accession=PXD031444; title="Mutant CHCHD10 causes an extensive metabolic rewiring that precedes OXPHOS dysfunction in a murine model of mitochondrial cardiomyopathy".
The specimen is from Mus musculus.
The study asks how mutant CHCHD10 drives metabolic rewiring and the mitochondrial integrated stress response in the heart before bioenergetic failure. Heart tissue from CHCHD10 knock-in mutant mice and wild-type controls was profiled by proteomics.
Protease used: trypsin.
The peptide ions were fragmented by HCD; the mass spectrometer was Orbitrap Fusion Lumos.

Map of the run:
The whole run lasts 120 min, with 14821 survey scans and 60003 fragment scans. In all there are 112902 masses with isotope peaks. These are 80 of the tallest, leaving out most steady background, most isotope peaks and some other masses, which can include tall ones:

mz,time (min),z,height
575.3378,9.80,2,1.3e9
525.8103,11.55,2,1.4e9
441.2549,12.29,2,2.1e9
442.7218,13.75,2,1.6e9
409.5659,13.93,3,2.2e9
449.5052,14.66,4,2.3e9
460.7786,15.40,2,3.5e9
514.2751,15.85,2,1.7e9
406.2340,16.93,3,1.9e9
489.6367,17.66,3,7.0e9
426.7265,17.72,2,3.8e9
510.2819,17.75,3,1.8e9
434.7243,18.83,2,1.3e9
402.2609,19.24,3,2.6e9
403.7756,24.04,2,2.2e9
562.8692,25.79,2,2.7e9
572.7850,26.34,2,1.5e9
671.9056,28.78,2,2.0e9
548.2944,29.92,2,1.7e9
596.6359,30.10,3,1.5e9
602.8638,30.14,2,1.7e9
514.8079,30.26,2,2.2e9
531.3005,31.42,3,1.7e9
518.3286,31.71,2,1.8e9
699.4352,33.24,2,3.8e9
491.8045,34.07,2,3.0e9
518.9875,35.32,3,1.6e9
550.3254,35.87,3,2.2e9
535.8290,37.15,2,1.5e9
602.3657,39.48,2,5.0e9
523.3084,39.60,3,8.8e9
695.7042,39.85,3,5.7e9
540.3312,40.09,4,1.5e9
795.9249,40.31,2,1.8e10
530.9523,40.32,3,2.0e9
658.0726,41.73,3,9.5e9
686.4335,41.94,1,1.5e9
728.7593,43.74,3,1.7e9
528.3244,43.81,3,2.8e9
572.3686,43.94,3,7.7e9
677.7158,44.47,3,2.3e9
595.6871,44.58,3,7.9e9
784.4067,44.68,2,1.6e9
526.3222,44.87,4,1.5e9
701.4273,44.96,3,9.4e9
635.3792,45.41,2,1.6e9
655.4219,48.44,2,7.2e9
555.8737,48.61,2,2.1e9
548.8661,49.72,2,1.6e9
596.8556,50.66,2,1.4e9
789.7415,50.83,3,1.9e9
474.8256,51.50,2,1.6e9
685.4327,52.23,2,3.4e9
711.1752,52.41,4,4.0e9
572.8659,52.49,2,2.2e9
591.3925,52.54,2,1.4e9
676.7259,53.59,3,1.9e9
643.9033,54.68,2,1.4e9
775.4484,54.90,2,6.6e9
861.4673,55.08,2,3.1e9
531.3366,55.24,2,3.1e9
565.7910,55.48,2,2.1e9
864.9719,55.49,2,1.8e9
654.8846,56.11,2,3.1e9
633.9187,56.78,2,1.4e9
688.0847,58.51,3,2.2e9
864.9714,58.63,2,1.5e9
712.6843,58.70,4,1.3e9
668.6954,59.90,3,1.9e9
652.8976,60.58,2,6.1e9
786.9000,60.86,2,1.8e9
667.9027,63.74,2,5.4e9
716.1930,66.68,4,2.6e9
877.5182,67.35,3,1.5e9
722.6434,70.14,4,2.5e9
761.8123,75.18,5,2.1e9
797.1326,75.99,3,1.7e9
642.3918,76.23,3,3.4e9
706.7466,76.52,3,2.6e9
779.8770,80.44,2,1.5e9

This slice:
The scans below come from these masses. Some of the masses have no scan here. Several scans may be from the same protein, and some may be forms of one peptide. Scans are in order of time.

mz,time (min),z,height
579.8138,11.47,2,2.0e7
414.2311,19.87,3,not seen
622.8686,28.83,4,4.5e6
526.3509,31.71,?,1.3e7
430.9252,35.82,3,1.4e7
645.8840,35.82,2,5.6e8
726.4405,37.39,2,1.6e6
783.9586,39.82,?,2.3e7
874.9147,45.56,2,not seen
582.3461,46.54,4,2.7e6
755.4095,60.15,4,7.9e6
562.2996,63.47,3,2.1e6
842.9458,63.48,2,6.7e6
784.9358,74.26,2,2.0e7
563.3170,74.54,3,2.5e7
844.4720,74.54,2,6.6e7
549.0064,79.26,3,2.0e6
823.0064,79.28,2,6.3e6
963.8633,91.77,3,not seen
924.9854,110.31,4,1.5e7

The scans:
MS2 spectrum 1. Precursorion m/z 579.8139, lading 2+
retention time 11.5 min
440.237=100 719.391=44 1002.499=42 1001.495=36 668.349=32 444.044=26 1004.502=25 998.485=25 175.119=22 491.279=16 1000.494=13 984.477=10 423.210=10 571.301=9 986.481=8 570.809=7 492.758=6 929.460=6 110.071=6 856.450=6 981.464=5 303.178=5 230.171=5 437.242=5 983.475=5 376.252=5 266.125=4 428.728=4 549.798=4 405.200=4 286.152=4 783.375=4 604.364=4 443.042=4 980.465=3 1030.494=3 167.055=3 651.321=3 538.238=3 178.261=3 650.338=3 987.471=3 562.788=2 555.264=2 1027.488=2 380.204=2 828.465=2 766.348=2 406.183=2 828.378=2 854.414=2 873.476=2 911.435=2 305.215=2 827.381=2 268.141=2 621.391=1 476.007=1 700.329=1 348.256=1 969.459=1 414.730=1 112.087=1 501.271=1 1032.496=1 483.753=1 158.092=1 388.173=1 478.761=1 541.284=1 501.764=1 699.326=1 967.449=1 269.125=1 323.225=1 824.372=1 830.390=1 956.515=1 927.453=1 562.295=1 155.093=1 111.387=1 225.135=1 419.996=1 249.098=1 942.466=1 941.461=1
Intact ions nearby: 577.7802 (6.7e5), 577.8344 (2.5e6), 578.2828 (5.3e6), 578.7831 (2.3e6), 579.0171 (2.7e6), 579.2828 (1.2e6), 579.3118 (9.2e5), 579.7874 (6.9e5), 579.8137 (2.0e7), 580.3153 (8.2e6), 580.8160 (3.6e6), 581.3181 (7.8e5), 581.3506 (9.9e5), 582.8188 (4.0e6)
Labelled peaks: y1 +R 175.119, y2 +Q 303.178, y3 +H 440.237, y4 +D 555.264, y5 +L 668.349, y6 +D 783.375, b1 +(+304.21)-A 376.252, b2 +D 491.279, b3 +L 604.364, b4 +D 719.391, b5 +H 856.450, b5++ 428.728, b6++ +Q 492.758, y1-NH3 158.092, y2-NH3 286.152, y3-NH3 423.210, y4-NH3 538.238, y5-H2O 650.338, y5-NH3 651.321, y6-NH3 766.348, b6-H2O++ 483.753, a1 348.256, precursor-H2O++ 570.809, precursor-NH3++ 571.301, int(HQ) 266.125, H immonium 110.071, R-NH3 immonium 112.087, intact tag 305.215
Top hit: (+304.21)-ADLDHQR (near certain, 99%)

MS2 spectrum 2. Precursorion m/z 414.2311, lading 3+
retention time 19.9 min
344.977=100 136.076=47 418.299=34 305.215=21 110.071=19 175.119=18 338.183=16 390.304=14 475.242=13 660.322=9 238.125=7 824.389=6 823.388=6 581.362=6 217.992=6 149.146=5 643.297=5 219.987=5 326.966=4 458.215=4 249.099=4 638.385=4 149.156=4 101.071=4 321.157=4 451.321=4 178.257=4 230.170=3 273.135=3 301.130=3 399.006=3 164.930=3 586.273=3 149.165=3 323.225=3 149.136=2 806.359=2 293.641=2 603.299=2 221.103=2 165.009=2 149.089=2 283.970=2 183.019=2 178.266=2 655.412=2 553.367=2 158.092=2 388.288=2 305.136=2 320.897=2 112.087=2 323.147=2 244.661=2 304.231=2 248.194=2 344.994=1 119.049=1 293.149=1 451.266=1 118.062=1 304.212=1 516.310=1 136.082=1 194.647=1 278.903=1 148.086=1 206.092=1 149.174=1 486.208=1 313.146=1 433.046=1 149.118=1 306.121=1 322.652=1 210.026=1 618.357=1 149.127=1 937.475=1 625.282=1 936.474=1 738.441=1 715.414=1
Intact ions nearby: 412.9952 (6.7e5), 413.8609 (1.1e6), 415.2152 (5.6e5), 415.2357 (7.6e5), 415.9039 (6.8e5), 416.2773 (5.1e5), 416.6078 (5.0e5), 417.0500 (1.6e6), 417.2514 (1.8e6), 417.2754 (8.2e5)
Labelled peaks: y1 +R 175.119, y2 +Y 338.183, y3 +H 475.242, y3++ 238.125, y4 +Q 603.299, y5 +G 660.322, y6 +Y 823.388, b1 +(+304.21)-L 418.299, b2 +Y 581.362, b3 +G 638.385, y1-NH3 158.092, y2-NH3 321.157, y3-NH3 458.215, y4-NH3 586.273, y4-NH3++ 293.641, y5-NH3 643.297, y6-NH3 806.359, a1 390.304, a2 553.367, int(HY-CO) 273.135, int(HY) 301.130, int(GQH) 323.147, int(YGQH) 486.208, Q immonium 101.071, H immonium 110.071, R-NH3 immonium 112.087, Y immonium 136.076, intact tag 305.215
Top hit: (+304.21)-LYGQHYR (near certain, 99%)

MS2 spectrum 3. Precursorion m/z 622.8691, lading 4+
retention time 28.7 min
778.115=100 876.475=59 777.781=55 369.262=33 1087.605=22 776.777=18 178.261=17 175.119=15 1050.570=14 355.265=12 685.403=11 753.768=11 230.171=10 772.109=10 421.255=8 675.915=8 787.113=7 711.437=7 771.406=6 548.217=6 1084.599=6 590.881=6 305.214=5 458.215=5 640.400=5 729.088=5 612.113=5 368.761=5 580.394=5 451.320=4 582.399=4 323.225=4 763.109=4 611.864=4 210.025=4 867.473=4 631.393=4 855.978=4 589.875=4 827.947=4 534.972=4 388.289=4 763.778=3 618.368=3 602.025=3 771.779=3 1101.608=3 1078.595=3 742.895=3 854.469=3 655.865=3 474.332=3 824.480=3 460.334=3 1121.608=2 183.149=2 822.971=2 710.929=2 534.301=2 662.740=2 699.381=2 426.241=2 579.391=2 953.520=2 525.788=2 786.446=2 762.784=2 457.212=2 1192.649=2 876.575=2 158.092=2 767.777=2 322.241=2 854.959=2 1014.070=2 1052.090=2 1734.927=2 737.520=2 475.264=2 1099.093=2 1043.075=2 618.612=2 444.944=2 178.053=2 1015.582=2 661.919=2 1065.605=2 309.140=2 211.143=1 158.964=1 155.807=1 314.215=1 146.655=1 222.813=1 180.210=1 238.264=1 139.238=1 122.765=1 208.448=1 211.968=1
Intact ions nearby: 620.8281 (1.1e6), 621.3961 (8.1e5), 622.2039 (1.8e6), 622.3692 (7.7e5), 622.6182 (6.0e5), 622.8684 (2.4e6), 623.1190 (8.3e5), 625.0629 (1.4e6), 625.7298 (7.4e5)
Labelled peaks: y1 +R 175.119, y4 +ATQ 475.264, y6 +PI 685.403, y7++ +R 421.255, y9++ +PQ(+0.98) 534.301, y12++ +TAA 655.865, y13++ +S 699.381, y14++ +S 742.895, y15++ +G 771.406, y16++ +L 827.947, y17++ +P 876.475, b1 +(+304.21)-K(+304.21) 737.520, b1++ 369.262, b3++ +PL 474.332, b6++ +GSS 589.875, b7++ +T 640.400, b8++ +A 675.915, b9++ +A 711.437, b11++ +PQ(+0.98) 824.480, b12+++ +R 602.025, b17+++ 772.109, y1-NH3 158.092, y8-NH3 953.520, y9-NH3 1050.570, y9-NH3++ 525.788, y10-NH3 1121.608, y11-NH3 1192.649, y17-NH3 1734.927, y17-H2O++ 867.473, b7-H2O++ 631.393, precursor-H2O++++ 618.368, precursor-NH3++++ 618.612, intact tag 305.214
Top hit: (+304.21)-K(+304.21)PLGSSTAAPQ(+0.98)RPIATQR (near certain, 99%)

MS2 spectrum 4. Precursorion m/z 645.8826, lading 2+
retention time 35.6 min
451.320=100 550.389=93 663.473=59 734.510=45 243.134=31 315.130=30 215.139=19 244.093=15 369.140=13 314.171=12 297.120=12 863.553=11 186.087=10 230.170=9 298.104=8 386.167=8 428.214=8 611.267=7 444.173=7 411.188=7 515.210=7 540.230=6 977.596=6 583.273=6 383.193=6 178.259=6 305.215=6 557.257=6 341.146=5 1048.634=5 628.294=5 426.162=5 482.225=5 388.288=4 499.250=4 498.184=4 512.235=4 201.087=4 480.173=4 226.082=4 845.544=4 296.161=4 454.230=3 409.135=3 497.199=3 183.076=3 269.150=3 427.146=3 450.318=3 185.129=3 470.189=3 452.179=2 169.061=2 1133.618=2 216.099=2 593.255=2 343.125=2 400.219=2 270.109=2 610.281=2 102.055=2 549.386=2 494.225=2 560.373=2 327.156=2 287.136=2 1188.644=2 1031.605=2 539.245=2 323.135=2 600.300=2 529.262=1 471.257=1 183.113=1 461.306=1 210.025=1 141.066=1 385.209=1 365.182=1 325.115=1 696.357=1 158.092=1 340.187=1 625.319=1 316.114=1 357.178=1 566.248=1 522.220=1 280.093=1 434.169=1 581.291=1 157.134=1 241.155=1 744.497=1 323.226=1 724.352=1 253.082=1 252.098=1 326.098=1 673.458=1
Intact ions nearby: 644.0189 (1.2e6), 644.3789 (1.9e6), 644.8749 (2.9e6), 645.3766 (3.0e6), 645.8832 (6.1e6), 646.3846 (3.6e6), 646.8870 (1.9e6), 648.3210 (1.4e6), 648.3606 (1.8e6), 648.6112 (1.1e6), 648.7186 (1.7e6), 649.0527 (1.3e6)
Labelled peaks: y1 +K(+304.21) 451.320, y2 +V 550.389, y3 +L 663.473, b5 628.294, b5-H2O 610.281, b5-NH3 611.267, b6-NH3 724.352, intact tag 305.215
Top hit: (+42.01)-M(+15.99)NARPLVK(+304.21) (very likely, 85%) or anything else (long shot, 15%)

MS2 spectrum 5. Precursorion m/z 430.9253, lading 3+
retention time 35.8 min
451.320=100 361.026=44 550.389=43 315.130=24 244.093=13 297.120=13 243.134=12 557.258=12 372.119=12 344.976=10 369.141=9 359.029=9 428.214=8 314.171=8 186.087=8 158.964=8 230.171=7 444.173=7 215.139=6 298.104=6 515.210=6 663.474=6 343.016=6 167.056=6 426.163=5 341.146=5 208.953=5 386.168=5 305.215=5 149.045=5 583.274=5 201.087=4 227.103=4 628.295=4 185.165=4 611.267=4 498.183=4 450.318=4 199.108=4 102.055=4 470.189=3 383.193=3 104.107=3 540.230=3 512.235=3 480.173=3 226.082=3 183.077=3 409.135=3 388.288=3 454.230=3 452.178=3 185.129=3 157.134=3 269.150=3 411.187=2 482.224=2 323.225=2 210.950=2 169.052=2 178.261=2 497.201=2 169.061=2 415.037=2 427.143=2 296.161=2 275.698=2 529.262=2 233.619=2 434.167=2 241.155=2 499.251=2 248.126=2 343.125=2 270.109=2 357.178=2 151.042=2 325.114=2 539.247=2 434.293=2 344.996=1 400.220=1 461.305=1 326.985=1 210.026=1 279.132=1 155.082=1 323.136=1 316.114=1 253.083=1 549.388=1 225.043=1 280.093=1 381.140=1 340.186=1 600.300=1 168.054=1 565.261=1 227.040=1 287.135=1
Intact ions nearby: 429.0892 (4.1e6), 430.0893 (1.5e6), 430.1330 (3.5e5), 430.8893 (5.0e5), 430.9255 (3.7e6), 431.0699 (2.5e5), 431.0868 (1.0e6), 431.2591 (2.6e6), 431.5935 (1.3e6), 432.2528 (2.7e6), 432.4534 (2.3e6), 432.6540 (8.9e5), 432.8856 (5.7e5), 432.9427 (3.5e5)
The same neutral mass as scan 4, in a different charge state and at about the same time. Shared peaks include that scan's y1, y2 and y3.
Labelled peaks: y1 +K(+304.21) 451.320, y2 +V 550.389, y2++ 275.698, y3 +L 663.474, y1-NH3 434.293, b5-NH3 611.267, intact tag 305.215
Top hit: (+42.01)-M(+15.99)NARPLVK(+304.21) (likely, 70%) or anything else (long shot, 30%)

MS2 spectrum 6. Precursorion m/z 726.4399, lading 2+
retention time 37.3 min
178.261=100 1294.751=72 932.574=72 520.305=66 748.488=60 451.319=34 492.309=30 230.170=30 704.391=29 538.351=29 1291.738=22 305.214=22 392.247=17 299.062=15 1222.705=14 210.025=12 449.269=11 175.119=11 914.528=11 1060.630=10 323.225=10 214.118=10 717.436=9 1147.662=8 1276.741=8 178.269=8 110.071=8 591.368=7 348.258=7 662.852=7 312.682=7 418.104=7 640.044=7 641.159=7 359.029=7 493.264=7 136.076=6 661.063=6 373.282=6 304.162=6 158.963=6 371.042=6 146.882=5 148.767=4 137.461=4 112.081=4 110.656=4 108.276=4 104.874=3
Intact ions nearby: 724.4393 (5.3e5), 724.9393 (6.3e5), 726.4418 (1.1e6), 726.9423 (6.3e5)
Labelled peaks: y1 +K(+304.21) 451.319, y2 +S 538.351, y4 +PL 748.488, y6 +PS 932.574, y8 +GA 1060.630, b1 +(+304.21)-S 392.247, b2 +G 449.269, b3 +A 520.305, b5 +PS 704.391, b7 +PL 914.528, a3 492.309, precursor-H2O++ 717.436, intact tag 305.214
Top hit: (+304.21)-SGAPSPLSK(+304.21) (near certain, 99%)

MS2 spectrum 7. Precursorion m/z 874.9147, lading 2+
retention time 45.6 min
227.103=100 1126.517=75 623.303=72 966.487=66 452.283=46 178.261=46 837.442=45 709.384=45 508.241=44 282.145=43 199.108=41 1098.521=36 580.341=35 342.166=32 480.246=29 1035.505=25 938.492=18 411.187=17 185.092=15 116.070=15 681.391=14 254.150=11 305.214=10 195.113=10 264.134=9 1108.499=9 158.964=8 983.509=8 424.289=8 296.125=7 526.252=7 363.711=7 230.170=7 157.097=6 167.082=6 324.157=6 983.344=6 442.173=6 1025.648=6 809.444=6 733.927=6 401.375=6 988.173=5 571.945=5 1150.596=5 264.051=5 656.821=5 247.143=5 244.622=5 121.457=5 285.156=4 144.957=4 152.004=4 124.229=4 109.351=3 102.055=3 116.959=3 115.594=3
Labelled peaks: y1 +P 116.070, y3 +PE 342.166, y5 +PS 526.252, y6 +P 623.303, b1 +(+304.21)-F 452.283, b2 +Q 580.341, b3 +E 709.384, b4 +Q 837.442, b5 +E 966.487, b6 +C(+57.02) 1126.517, y2-H2O 227.103, y3-H2O 324.157, y4-H2O 411.187, y5-H2O 508.241, b6-H2O 1108.499, a1 424.289, a3 681.391, a4 809.444, a5 938.492, a6 1098.521, int(PS-CO) 157.097, int(PS-H2O) 167.082, int(PS) 185.092, int(PP) 195.113, int(PPS-H2O) 264.134, int(PPS) 282.145, int(C(+57.02)PPS) 442.173, E immonium 102.055, intact tag 305.214
Top hit: (+304.21)-FQEQEC(+57.02)PPSPEP (near certain, 99%)

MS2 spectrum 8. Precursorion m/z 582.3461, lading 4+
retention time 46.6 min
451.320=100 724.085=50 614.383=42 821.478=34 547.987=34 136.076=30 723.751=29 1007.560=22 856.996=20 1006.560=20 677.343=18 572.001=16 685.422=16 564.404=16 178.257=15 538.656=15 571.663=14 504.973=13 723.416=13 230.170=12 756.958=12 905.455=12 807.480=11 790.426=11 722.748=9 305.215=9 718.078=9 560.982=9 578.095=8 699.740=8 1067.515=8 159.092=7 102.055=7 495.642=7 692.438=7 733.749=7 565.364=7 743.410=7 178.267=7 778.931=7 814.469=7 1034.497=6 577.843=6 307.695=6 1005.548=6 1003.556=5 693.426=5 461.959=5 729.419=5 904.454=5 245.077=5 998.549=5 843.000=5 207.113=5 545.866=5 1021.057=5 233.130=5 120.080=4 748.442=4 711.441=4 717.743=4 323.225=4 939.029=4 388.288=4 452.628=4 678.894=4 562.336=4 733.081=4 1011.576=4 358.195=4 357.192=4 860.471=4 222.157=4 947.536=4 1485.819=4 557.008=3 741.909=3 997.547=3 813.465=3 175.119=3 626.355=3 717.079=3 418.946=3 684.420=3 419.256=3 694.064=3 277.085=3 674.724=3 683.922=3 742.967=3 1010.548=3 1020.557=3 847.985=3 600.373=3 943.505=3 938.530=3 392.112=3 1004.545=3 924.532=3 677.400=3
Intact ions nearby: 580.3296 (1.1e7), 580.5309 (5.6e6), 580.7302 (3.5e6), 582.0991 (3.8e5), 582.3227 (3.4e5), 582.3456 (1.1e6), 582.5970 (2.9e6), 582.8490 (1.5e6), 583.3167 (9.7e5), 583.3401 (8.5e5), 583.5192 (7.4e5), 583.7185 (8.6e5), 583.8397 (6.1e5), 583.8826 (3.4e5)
Labelled peaks: y1 +K(+304.21) 451.320, y2 +Y 614.383, y2++ 307.695, y3 +A 685.422, y4 +E 814.469, y5 +E 943.505, b5+++ 418.946, b6++ +E 692.438, b6+++ 461.959, b7++ +E 756.958, b7+++ 504.973, b8++ +E 821.478, b8+++ 547.987, b9++ +A 856.996, b9+++ 571.663, b10++ +Y 938.530, y10-H2O++ 924.532, b4-NH3++ 545.866, b6-NH3++ 683.922, b7-NH3++ 748.442, b9-H2O++ 847.985, precursor-H2O++++ 577.843, precursor-NH3++++ 578.095, E immonium 102.055, F immonium 120.080, Y immonium 136.076, intact tag 305.215, b9+++ M+1 572.001, b6-NH3++ M+1 684.420, b10++ M+1 939.029
Top hit: (+304.21)-RK(+304.21)LTFEEEAYK(+304.21) (near certain, 99%)

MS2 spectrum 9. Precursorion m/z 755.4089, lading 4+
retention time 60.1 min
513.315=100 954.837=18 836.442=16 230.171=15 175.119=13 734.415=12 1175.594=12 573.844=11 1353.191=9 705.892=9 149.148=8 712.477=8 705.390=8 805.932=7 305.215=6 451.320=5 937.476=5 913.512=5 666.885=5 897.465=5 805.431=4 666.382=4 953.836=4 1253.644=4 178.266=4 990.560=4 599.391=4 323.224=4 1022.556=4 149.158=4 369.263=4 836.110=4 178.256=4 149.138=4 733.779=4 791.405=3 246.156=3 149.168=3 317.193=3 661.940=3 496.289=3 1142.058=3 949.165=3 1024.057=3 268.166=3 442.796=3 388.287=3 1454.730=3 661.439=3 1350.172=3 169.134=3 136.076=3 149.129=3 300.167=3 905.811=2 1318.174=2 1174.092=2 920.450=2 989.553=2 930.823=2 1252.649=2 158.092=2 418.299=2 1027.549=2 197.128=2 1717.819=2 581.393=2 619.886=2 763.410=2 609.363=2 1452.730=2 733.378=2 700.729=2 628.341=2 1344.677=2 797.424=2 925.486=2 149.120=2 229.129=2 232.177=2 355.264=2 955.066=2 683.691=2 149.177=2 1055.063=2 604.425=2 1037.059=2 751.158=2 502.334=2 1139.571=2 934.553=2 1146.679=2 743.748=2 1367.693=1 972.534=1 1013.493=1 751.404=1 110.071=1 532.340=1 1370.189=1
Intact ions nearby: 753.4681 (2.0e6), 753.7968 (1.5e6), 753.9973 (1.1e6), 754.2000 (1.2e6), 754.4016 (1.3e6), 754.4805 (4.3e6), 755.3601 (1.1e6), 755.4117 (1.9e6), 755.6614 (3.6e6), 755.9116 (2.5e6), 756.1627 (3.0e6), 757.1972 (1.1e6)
Labelled peaks: y1 +R 175.119, y2 +A 246.156, y3 +A 317.193, y5 +PV 513.315, y6 +D 628.341, y7 +Y 791.405, y8 +E 920.450, y10++ +GK(+304.21) 705.390, b1++ +(+304.21)-K(+304.21) 369.263, b2++ +F 442.796, b4 +FD 1146.679, b4++ 573.844, b5++ +A 609.363, b6++ +N 666.382, b8++ +YD 805.431, b13+++ 836.110, y1-NH3 158.092, y2-NH3 229.129, y3-NH3 300.167, y5-NH3 496.289, precursor-NH3++++ 751.158, int(PVA) 268.166, Y immonium 136.076, intact tag 305.215, b6++ M+1 666.885, y10++ M+1 705.892, precursor-NH3++++ M+1 751.404, b8++ M+1 805.932
Top hit: (+304.21)-K(+304.21)FFDANYDGK(+304.21)EYDPVAAR (near certain, 99%)

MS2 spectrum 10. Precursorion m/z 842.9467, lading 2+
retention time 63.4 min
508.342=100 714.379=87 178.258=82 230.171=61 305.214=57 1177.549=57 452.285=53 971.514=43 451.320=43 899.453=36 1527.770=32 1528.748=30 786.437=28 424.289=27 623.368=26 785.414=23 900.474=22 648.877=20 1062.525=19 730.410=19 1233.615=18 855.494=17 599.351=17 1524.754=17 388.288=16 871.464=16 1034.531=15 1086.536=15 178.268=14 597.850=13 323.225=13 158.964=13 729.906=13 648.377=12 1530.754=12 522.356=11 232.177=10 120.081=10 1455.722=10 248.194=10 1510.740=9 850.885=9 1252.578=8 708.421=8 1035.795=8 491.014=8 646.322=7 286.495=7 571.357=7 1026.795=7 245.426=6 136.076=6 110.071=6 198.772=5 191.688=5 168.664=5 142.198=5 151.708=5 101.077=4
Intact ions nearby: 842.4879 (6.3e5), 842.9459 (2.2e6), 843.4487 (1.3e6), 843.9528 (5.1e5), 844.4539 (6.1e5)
Labelled peaks: y1 +K(+304.21) 451.320, y2 +G 508.342, y3 +D 623.368, y4 +Y 786.437, y5 +N 900.474, y6 +A 971.514, y7 +D 1086.536, y8 +F 1233.615, b1 +(+304.21)-F 452.285, b2 +F 599.351, b3 +D 714.379, b4 +A 785.414, b5 +N 899.453, b6 +Y 1062.525, b7 +D 1177.549, a1 424.289, a2 571.357, a5 871.464, a6 1034.531, F immonium 120.081, Y immonium 136.076, intact tag 305.214
Top hit: (+304.21)-FFDANYDGK(+304.21) (near certain, 99%)

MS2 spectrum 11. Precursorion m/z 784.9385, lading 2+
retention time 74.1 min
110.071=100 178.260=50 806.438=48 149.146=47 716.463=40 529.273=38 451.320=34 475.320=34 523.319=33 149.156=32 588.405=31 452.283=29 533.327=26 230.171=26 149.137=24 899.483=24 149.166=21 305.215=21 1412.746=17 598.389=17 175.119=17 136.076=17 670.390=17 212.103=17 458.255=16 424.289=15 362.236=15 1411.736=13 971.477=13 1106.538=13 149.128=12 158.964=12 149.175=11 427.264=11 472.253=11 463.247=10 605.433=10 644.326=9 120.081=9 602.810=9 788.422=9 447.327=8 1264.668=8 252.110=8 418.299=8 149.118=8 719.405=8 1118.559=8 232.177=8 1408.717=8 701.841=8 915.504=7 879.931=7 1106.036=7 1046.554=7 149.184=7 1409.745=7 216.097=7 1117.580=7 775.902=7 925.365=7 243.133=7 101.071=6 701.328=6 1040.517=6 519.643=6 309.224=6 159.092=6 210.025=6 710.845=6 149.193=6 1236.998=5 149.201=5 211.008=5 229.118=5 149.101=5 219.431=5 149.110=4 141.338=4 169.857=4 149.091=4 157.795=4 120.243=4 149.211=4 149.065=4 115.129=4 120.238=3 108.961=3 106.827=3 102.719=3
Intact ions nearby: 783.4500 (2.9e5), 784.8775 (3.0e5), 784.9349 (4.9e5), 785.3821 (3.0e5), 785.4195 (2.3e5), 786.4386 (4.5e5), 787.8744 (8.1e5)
Labelled peaks: y1 +K(+304.21) 451.320, y2 +F 598.389, y6 1046.554, y7 +A 1117.580, b1 +(+304.21)-F 452.283, b2 +A 523.319, b6 971.477, b7 +F 1118.559, a1 424.289, F immonium 120.081, intact tag 305.215
Top hit: (+304.21)-FADTMTFK(+304.21) (long shot, 25%) or anything else (likely, 75%)

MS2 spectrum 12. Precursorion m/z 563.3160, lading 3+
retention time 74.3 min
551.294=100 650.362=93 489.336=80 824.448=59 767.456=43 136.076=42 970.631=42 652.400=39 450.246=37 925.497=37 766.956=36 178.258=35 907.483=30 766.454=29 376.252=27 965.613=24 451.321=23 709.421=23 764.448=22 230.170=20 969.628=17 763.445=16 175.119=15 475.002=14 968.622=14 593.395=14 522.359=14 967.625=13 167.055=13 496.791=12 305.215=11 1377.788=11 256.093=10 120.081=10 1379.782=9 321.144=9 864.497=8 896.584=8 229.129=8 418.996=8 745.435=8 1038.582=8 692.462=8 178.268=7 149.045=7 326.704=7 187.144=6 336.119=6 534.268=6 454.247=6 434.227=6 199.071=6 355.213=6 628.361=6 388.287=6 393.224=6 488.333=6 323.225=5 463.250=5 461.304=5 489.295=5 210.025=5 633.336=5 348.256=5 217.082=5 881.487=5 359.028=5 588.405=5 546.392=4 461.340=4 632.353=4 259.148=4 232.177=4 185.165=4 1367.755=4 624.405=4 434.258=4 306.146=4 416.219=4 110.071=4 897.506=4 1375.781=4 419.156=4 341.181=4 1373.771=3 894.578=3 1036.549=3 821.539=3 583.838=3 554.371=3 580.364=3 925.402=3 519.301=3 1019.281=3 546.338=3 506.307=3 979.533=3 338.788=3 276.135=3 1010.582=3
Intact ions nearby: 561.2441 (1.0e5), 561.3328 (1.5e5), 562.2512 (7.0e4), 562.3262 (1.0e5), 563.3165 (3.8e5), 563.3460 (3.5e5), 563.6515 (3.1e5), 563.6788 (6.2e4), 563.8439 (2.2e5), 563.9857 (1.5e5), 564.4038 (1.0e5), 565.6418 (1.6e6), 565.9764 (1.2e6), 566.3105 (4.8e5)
Labelled peaks: y1 +R 175.119, y3 +FA 393.224, y4 +G 450.246, y5 +T 551.294, y6 +V 650.362, y7 +L 763.445, y8 +T 864.497, y10 +GD 1036.549, b1 +(+304.21)-A 376.252, b2 +L 489.336, b3 +Y 652.400, b4 +G 709.421, b5 +D 824.448, b6 +T 925.497, b7 +L 1038.582, y2-NH3 229.129, y5-NH3 534.268, y6-H2O 632.353, y6-NH3 633.336, y7-H2O 745.435, b6-H2O 907.483, a1 348.256, a2 461.340, a3 624.405, a6 897.506, a7 1010.582, int(DT-H2O) 199.071, int(DT) 217.082, int(GFA) 276.135, int(TGF) 306.146, int(YGD) 336.119, F immonium 120.081, Y immonium 136.076, intact tag 305.215
Top hit: (+304.21)-ALYGDTLVTGFAR (near certain, 99%)

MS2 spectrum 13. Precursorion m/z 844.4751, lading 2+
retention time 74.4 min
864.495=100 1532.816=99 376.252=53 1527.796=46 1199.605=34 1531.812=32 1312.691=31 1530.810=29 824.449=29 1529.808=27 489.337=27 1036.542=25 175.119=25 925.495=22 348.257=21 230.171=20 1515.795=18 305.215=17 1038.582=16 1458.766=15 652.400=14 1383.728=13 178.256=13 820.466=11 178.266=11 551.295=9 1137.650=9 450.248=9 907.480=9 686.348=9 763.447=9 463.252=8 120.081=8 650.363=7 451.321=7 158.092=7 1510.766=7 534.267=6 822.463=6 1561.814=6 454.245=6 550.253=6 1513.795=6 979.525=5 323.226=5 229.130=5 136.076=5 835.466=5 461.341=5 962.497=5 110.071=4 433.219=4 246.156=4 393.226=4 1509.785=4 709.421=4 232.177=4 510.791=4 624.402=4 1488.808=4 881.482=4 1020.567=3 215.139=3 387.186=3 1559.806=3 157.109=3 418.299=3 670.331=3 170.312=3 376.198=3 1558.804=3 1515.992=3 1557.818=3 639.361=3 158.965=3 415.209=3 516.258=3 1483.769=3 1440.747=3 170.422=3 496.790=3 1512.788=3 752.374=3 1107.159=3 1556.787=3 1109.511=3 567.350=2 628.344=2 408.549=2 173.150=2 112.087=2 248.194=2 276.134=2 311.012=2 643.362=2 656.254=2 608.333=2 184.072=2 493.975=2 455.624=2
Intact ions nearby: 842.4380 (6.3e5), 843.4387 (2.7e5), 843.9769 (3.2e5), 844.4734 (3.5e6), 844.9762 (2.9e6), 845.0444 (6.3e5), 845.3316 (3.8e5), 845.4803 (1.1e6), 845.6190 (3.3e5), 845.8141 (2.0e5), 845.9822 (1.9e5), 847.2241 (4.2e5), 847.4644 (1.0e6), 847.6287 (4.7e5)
Same neutral mass as scan 12, at another charge and at about the same time. The peaks in common include that scan's y1, y3, y4, y5, y6, y7, y8 and y10.
Labelled peaks: y1 +R 175.119, y2 +A 246.156, y3 +F 393.226, y4 +G 450.248, y5 +T 551.295, y6 +V 650.363, y7 +L 763.447, y8 +T 864.495, y9 +D 979.525, y10 +G 1036.542, y11 +Y 1199.605, y12 +L 1312.691, b1 +(+304.21)-A 376.252, b2 +L 489.337, b3 +Y 652.400, b4 +G 709.421, b5 +D 824.449, b6 +T 925.495, b7 +L 1038.582, b8 +V 1137.650, y1-H2O 157.109, y1-NH3 158.092, y2-NH3 229.130, y3-NH3 376.198, y4-NH3 433.219, y5-NH3 534.267, y9-NH3 962.497, b6-H2O 907.480, b7-H2O 1020.567, a1 348.257, a2 461.341, a3 624.402, precursor-H2O++ 835.466, int(TL) 215.139, int(GFA) 276.134, int(GDTL) 387.186, R-NH3 immonium 112.087, F immonium 120.081, Y immonium 136.076, intact tag 305.215
Top hit: (+304.21)-ALYGDTLVTGFAR (near certain, 99%)

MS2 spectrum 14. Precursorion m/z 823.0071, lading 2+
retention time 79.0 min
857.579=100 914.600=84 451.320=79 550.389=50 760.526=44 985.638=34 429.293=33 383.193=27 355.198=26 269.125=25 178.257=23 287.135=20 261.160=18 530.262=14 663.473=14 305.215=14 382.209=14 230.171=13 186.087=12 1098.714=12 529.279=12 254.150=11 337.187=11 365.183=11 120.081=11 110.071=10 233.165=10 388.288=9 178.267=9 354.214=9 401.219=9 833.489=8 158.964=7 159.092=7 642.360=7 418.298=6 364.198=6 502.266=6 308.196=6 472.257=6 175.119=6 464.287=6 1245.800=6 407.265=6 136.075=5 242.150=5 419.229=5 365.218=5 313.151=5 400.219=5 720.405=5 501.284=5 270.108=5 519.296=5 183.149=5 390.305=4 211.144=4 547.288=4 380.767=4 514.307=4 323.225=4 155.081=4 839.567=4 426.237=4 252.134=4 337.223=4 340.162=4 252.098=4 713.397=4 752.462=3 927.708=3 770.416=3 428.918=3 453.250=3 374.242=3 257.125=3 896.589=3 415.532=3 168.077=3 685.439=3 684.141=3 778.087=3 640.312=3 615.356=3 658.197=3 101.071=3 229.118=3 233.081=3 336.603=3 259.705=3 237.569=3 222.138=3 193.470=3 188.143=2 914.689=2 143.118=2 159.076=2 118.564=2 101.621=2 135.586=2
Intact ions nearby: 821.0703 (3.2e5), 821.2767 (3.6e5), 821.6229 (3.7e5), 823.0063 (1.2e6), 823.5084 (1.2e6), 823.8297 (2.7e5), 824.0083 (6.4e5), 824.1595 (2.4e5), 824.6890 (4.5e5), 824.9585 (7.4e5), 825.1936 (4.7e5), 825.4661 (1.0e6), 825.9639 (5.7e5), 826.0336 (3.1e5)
Labelled peaks: y1 +K(+304.21) 451.320, y2 +V 550.389, y3 +L 663.473, y4 +P 760.526, y5 +P 857.579, y6 +G 914.600, y7 +A 985.638, y8 +L 1098.714, y9 +F 1245.800, b2 +QG 186.087, b3 +T 287.135, b4 +I 400.219, b5 +F 547.288, b2-H2O 168.077, b3-H2O 269.125, b3-NH3 270.108, b4-H2O 382.209, b4-NH3 383.193, b5-H2O 529.279, b5-NH3 530.262, b6-H2O 642.360, b7-H2O 713.397, b8-H2O 770.416, a1 101.071, a5 519.296, int(GP) 155.081, int(GT) 159.076, int(PL-CO) 183.149, int(PL) 211.144, int(IF-CO) 233.165, int(LAG) 242.150, int(GPP) 252.134, int(IF) 261.160, int(PPL) 308.196, int(GPPL) 365.218, int(IFL) 374.242, int(PPLV) 407.265, int(GTIF) 419.229, F immonium 120.081, intact tag 305.215
Top hit: QGTIFLAGPPLVK(+304.21) (near certain, 99%)

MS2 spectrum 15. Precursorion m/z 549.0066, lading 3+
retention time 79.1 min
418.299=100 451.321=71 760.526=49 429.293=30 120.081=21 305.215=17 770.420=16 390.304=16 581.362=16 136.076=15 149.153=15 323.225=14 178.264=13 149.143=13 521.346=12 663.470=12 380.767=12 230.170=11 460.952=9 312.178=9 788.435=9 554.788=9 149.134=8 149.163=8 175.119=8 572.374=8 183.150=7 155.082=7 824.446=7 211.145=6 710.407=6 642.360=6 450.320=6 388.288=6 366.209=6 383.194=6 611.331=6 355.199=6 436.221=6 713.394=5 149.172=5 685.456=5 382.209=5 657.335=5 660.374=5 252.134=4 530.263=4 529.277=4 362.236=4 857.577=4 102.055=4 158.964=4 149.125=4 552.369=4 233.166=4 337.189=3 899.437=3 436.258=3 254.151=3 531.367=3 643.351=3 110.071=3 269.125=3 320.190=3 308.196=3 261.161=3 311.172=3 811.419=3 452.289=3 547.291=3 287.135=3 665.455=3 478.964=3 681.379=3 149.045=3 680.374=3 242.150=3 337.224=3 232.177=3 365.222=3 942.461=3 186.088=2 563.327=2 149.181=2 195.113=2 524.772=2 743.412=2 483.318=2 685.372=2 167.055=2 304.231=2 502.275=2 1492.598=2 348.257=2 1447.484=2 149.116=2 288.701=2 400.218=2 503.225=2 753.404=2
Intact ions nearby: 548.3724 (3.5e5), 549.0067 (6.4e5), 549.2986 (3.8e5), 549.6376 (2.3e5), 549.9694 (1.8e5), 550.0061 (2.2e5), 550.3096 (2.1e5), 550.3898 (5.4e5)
The same neutral mass as scan 14, at another charge and at about the same time. The peaks in common include scan 14's b2, b3, b4, b5, y1, y3, y4 and y5.
Labelled peaks: y1 +K(+304.21) 451.321, y3 +LV 663.470, y4 +P 760.526, y4++ 380.767, y5 +P 857.577, y5++ 429.293, b2 +QG 186.088, b3 +T 287.135, b4 +I 400.218, b5 +F 547.291, b6 +L 660.374, b8 +AG 788.435, b3-H2O 269.125, b4-H2O 382.209, b4-NH3 383.194, b5-H2O 529.277, b5-NH3 530.263, b6-H2O 642.360, b6-NH3 643.351, b7-H2O 713.394, b8-H2O 770.420, int(LAG) 242.150, int(GPP) 252.134, int(PPL) 308.196, int(GPPL) 365.222, F immonium 120.081, intact tag 305.215
Top hit: QGTIFLAGPPLVK(+304.21) (near certain, 99%)

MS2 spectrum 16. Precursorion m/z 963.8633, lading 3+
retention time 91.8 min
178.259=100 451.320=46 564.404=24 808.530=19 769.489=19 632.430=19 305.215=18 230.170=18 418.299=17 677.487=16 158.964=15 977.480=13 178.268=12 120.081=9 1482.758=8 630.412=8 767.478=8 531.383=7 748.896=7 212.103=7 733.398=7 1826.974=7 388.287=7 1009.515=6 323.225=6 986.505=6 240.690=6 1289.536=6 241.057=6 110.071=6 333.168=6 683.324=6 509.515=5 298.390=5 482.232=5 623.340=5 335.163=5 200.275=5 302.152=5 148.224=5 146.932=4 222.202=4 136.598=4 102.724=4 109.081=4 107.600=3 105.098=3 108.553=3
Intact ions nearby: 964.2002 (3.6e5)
Labelled peaks: none made
Top hit: no confident match

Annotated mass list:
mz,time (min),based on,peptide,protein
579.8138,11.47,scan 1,(+304.21)-ADLDHQR,Rras2
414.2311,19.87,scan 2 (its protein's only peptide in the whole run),(+304.21)-LYGQHYR,Entpd2 (rests on one peptide)
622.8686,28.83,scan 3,(+304.21)-K(+304.21)PLGSSTAAPQ(+0.98)RPIATQR,Mapre1
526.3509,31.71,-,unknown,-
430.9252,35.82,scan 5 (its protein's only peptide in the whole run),(+42.01)-M(+15.99)NARPLVK(+304.21) (uncertain),"Uncharacterized protein (Q3V409), if the peptide is right (rests on one peptide)"
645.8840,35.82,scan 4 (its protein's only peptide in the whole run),(+42.01)-M(+15.99)NARPLVK(+304.21),Uncharacterized protein (Q3V409) (rests on one peptide)
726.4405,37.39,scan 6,(+304.21)-SGAPSPLSK(+304.21),Snap91
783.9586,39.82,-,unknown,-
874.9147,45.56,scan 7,(+304.21)-FQEQEC(+57.02)PPSPEP,Rras2
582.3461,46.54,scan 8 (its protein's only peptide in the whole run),(+304.21)-RK(+304.21)LTFEEEAYK(+304.21),Htatip2 (rests on one peptide)
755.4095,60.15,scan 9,(+304.21)-K(+304.21)FFDANYDGK(+304.21)EYDPVAAR,Mapre1
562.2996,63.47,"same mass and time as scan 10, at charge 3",(+304.21)-FFDANYDGK(+304.21),Mapre1 (or a close relative)
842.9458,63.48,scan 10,(+304.21)-FFDANYDGK(+304.21),Mapre1 (or a close relative)
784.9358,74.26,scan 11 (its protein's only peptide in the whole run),(+304.21)-FADTMTFK(+304.21) (only a guess),"Ugt1a8, if the peptide is right (rests on one peptide)"
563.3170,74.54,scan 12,(+304.21)-ALYGDTLVTGFAR,Mccc2
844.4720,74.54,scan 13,(+304.21)-ALYGDTLVTGFAR,Mccc2
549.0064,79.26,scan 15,QGTIFLAGPPLVK(+304.21),Mccc2
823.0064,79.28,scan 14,QGTIFLAGPPLVK(+304.21),Mccc2
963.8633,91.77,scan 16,unknown,-
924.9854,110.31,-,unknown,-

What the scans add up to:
- Scans 1 and 7: 2 peptides of Ras-related protein R-Ras2 (Rras2, P62071). These scans cover residues 129-135 and 178-189 of its 204 residues.
- Scans 3, 9 and 10: 3 peptides of Microtubule-associated protein RP/EB family member 1 (Mapre1, Q61166). These scans cover residues 113-130 and 151-168 of its 268 residues. 1 of the peptides could also come from a close relative.
- Scans 12, 13, 14 and 15: 2 peptides of Methylcrotonoyl-CoA carboxylase beta chain, mitochondrial (Mccc2, Q3ULD5). These scans cover residues 236-248 and 349-361 of its 563 residues.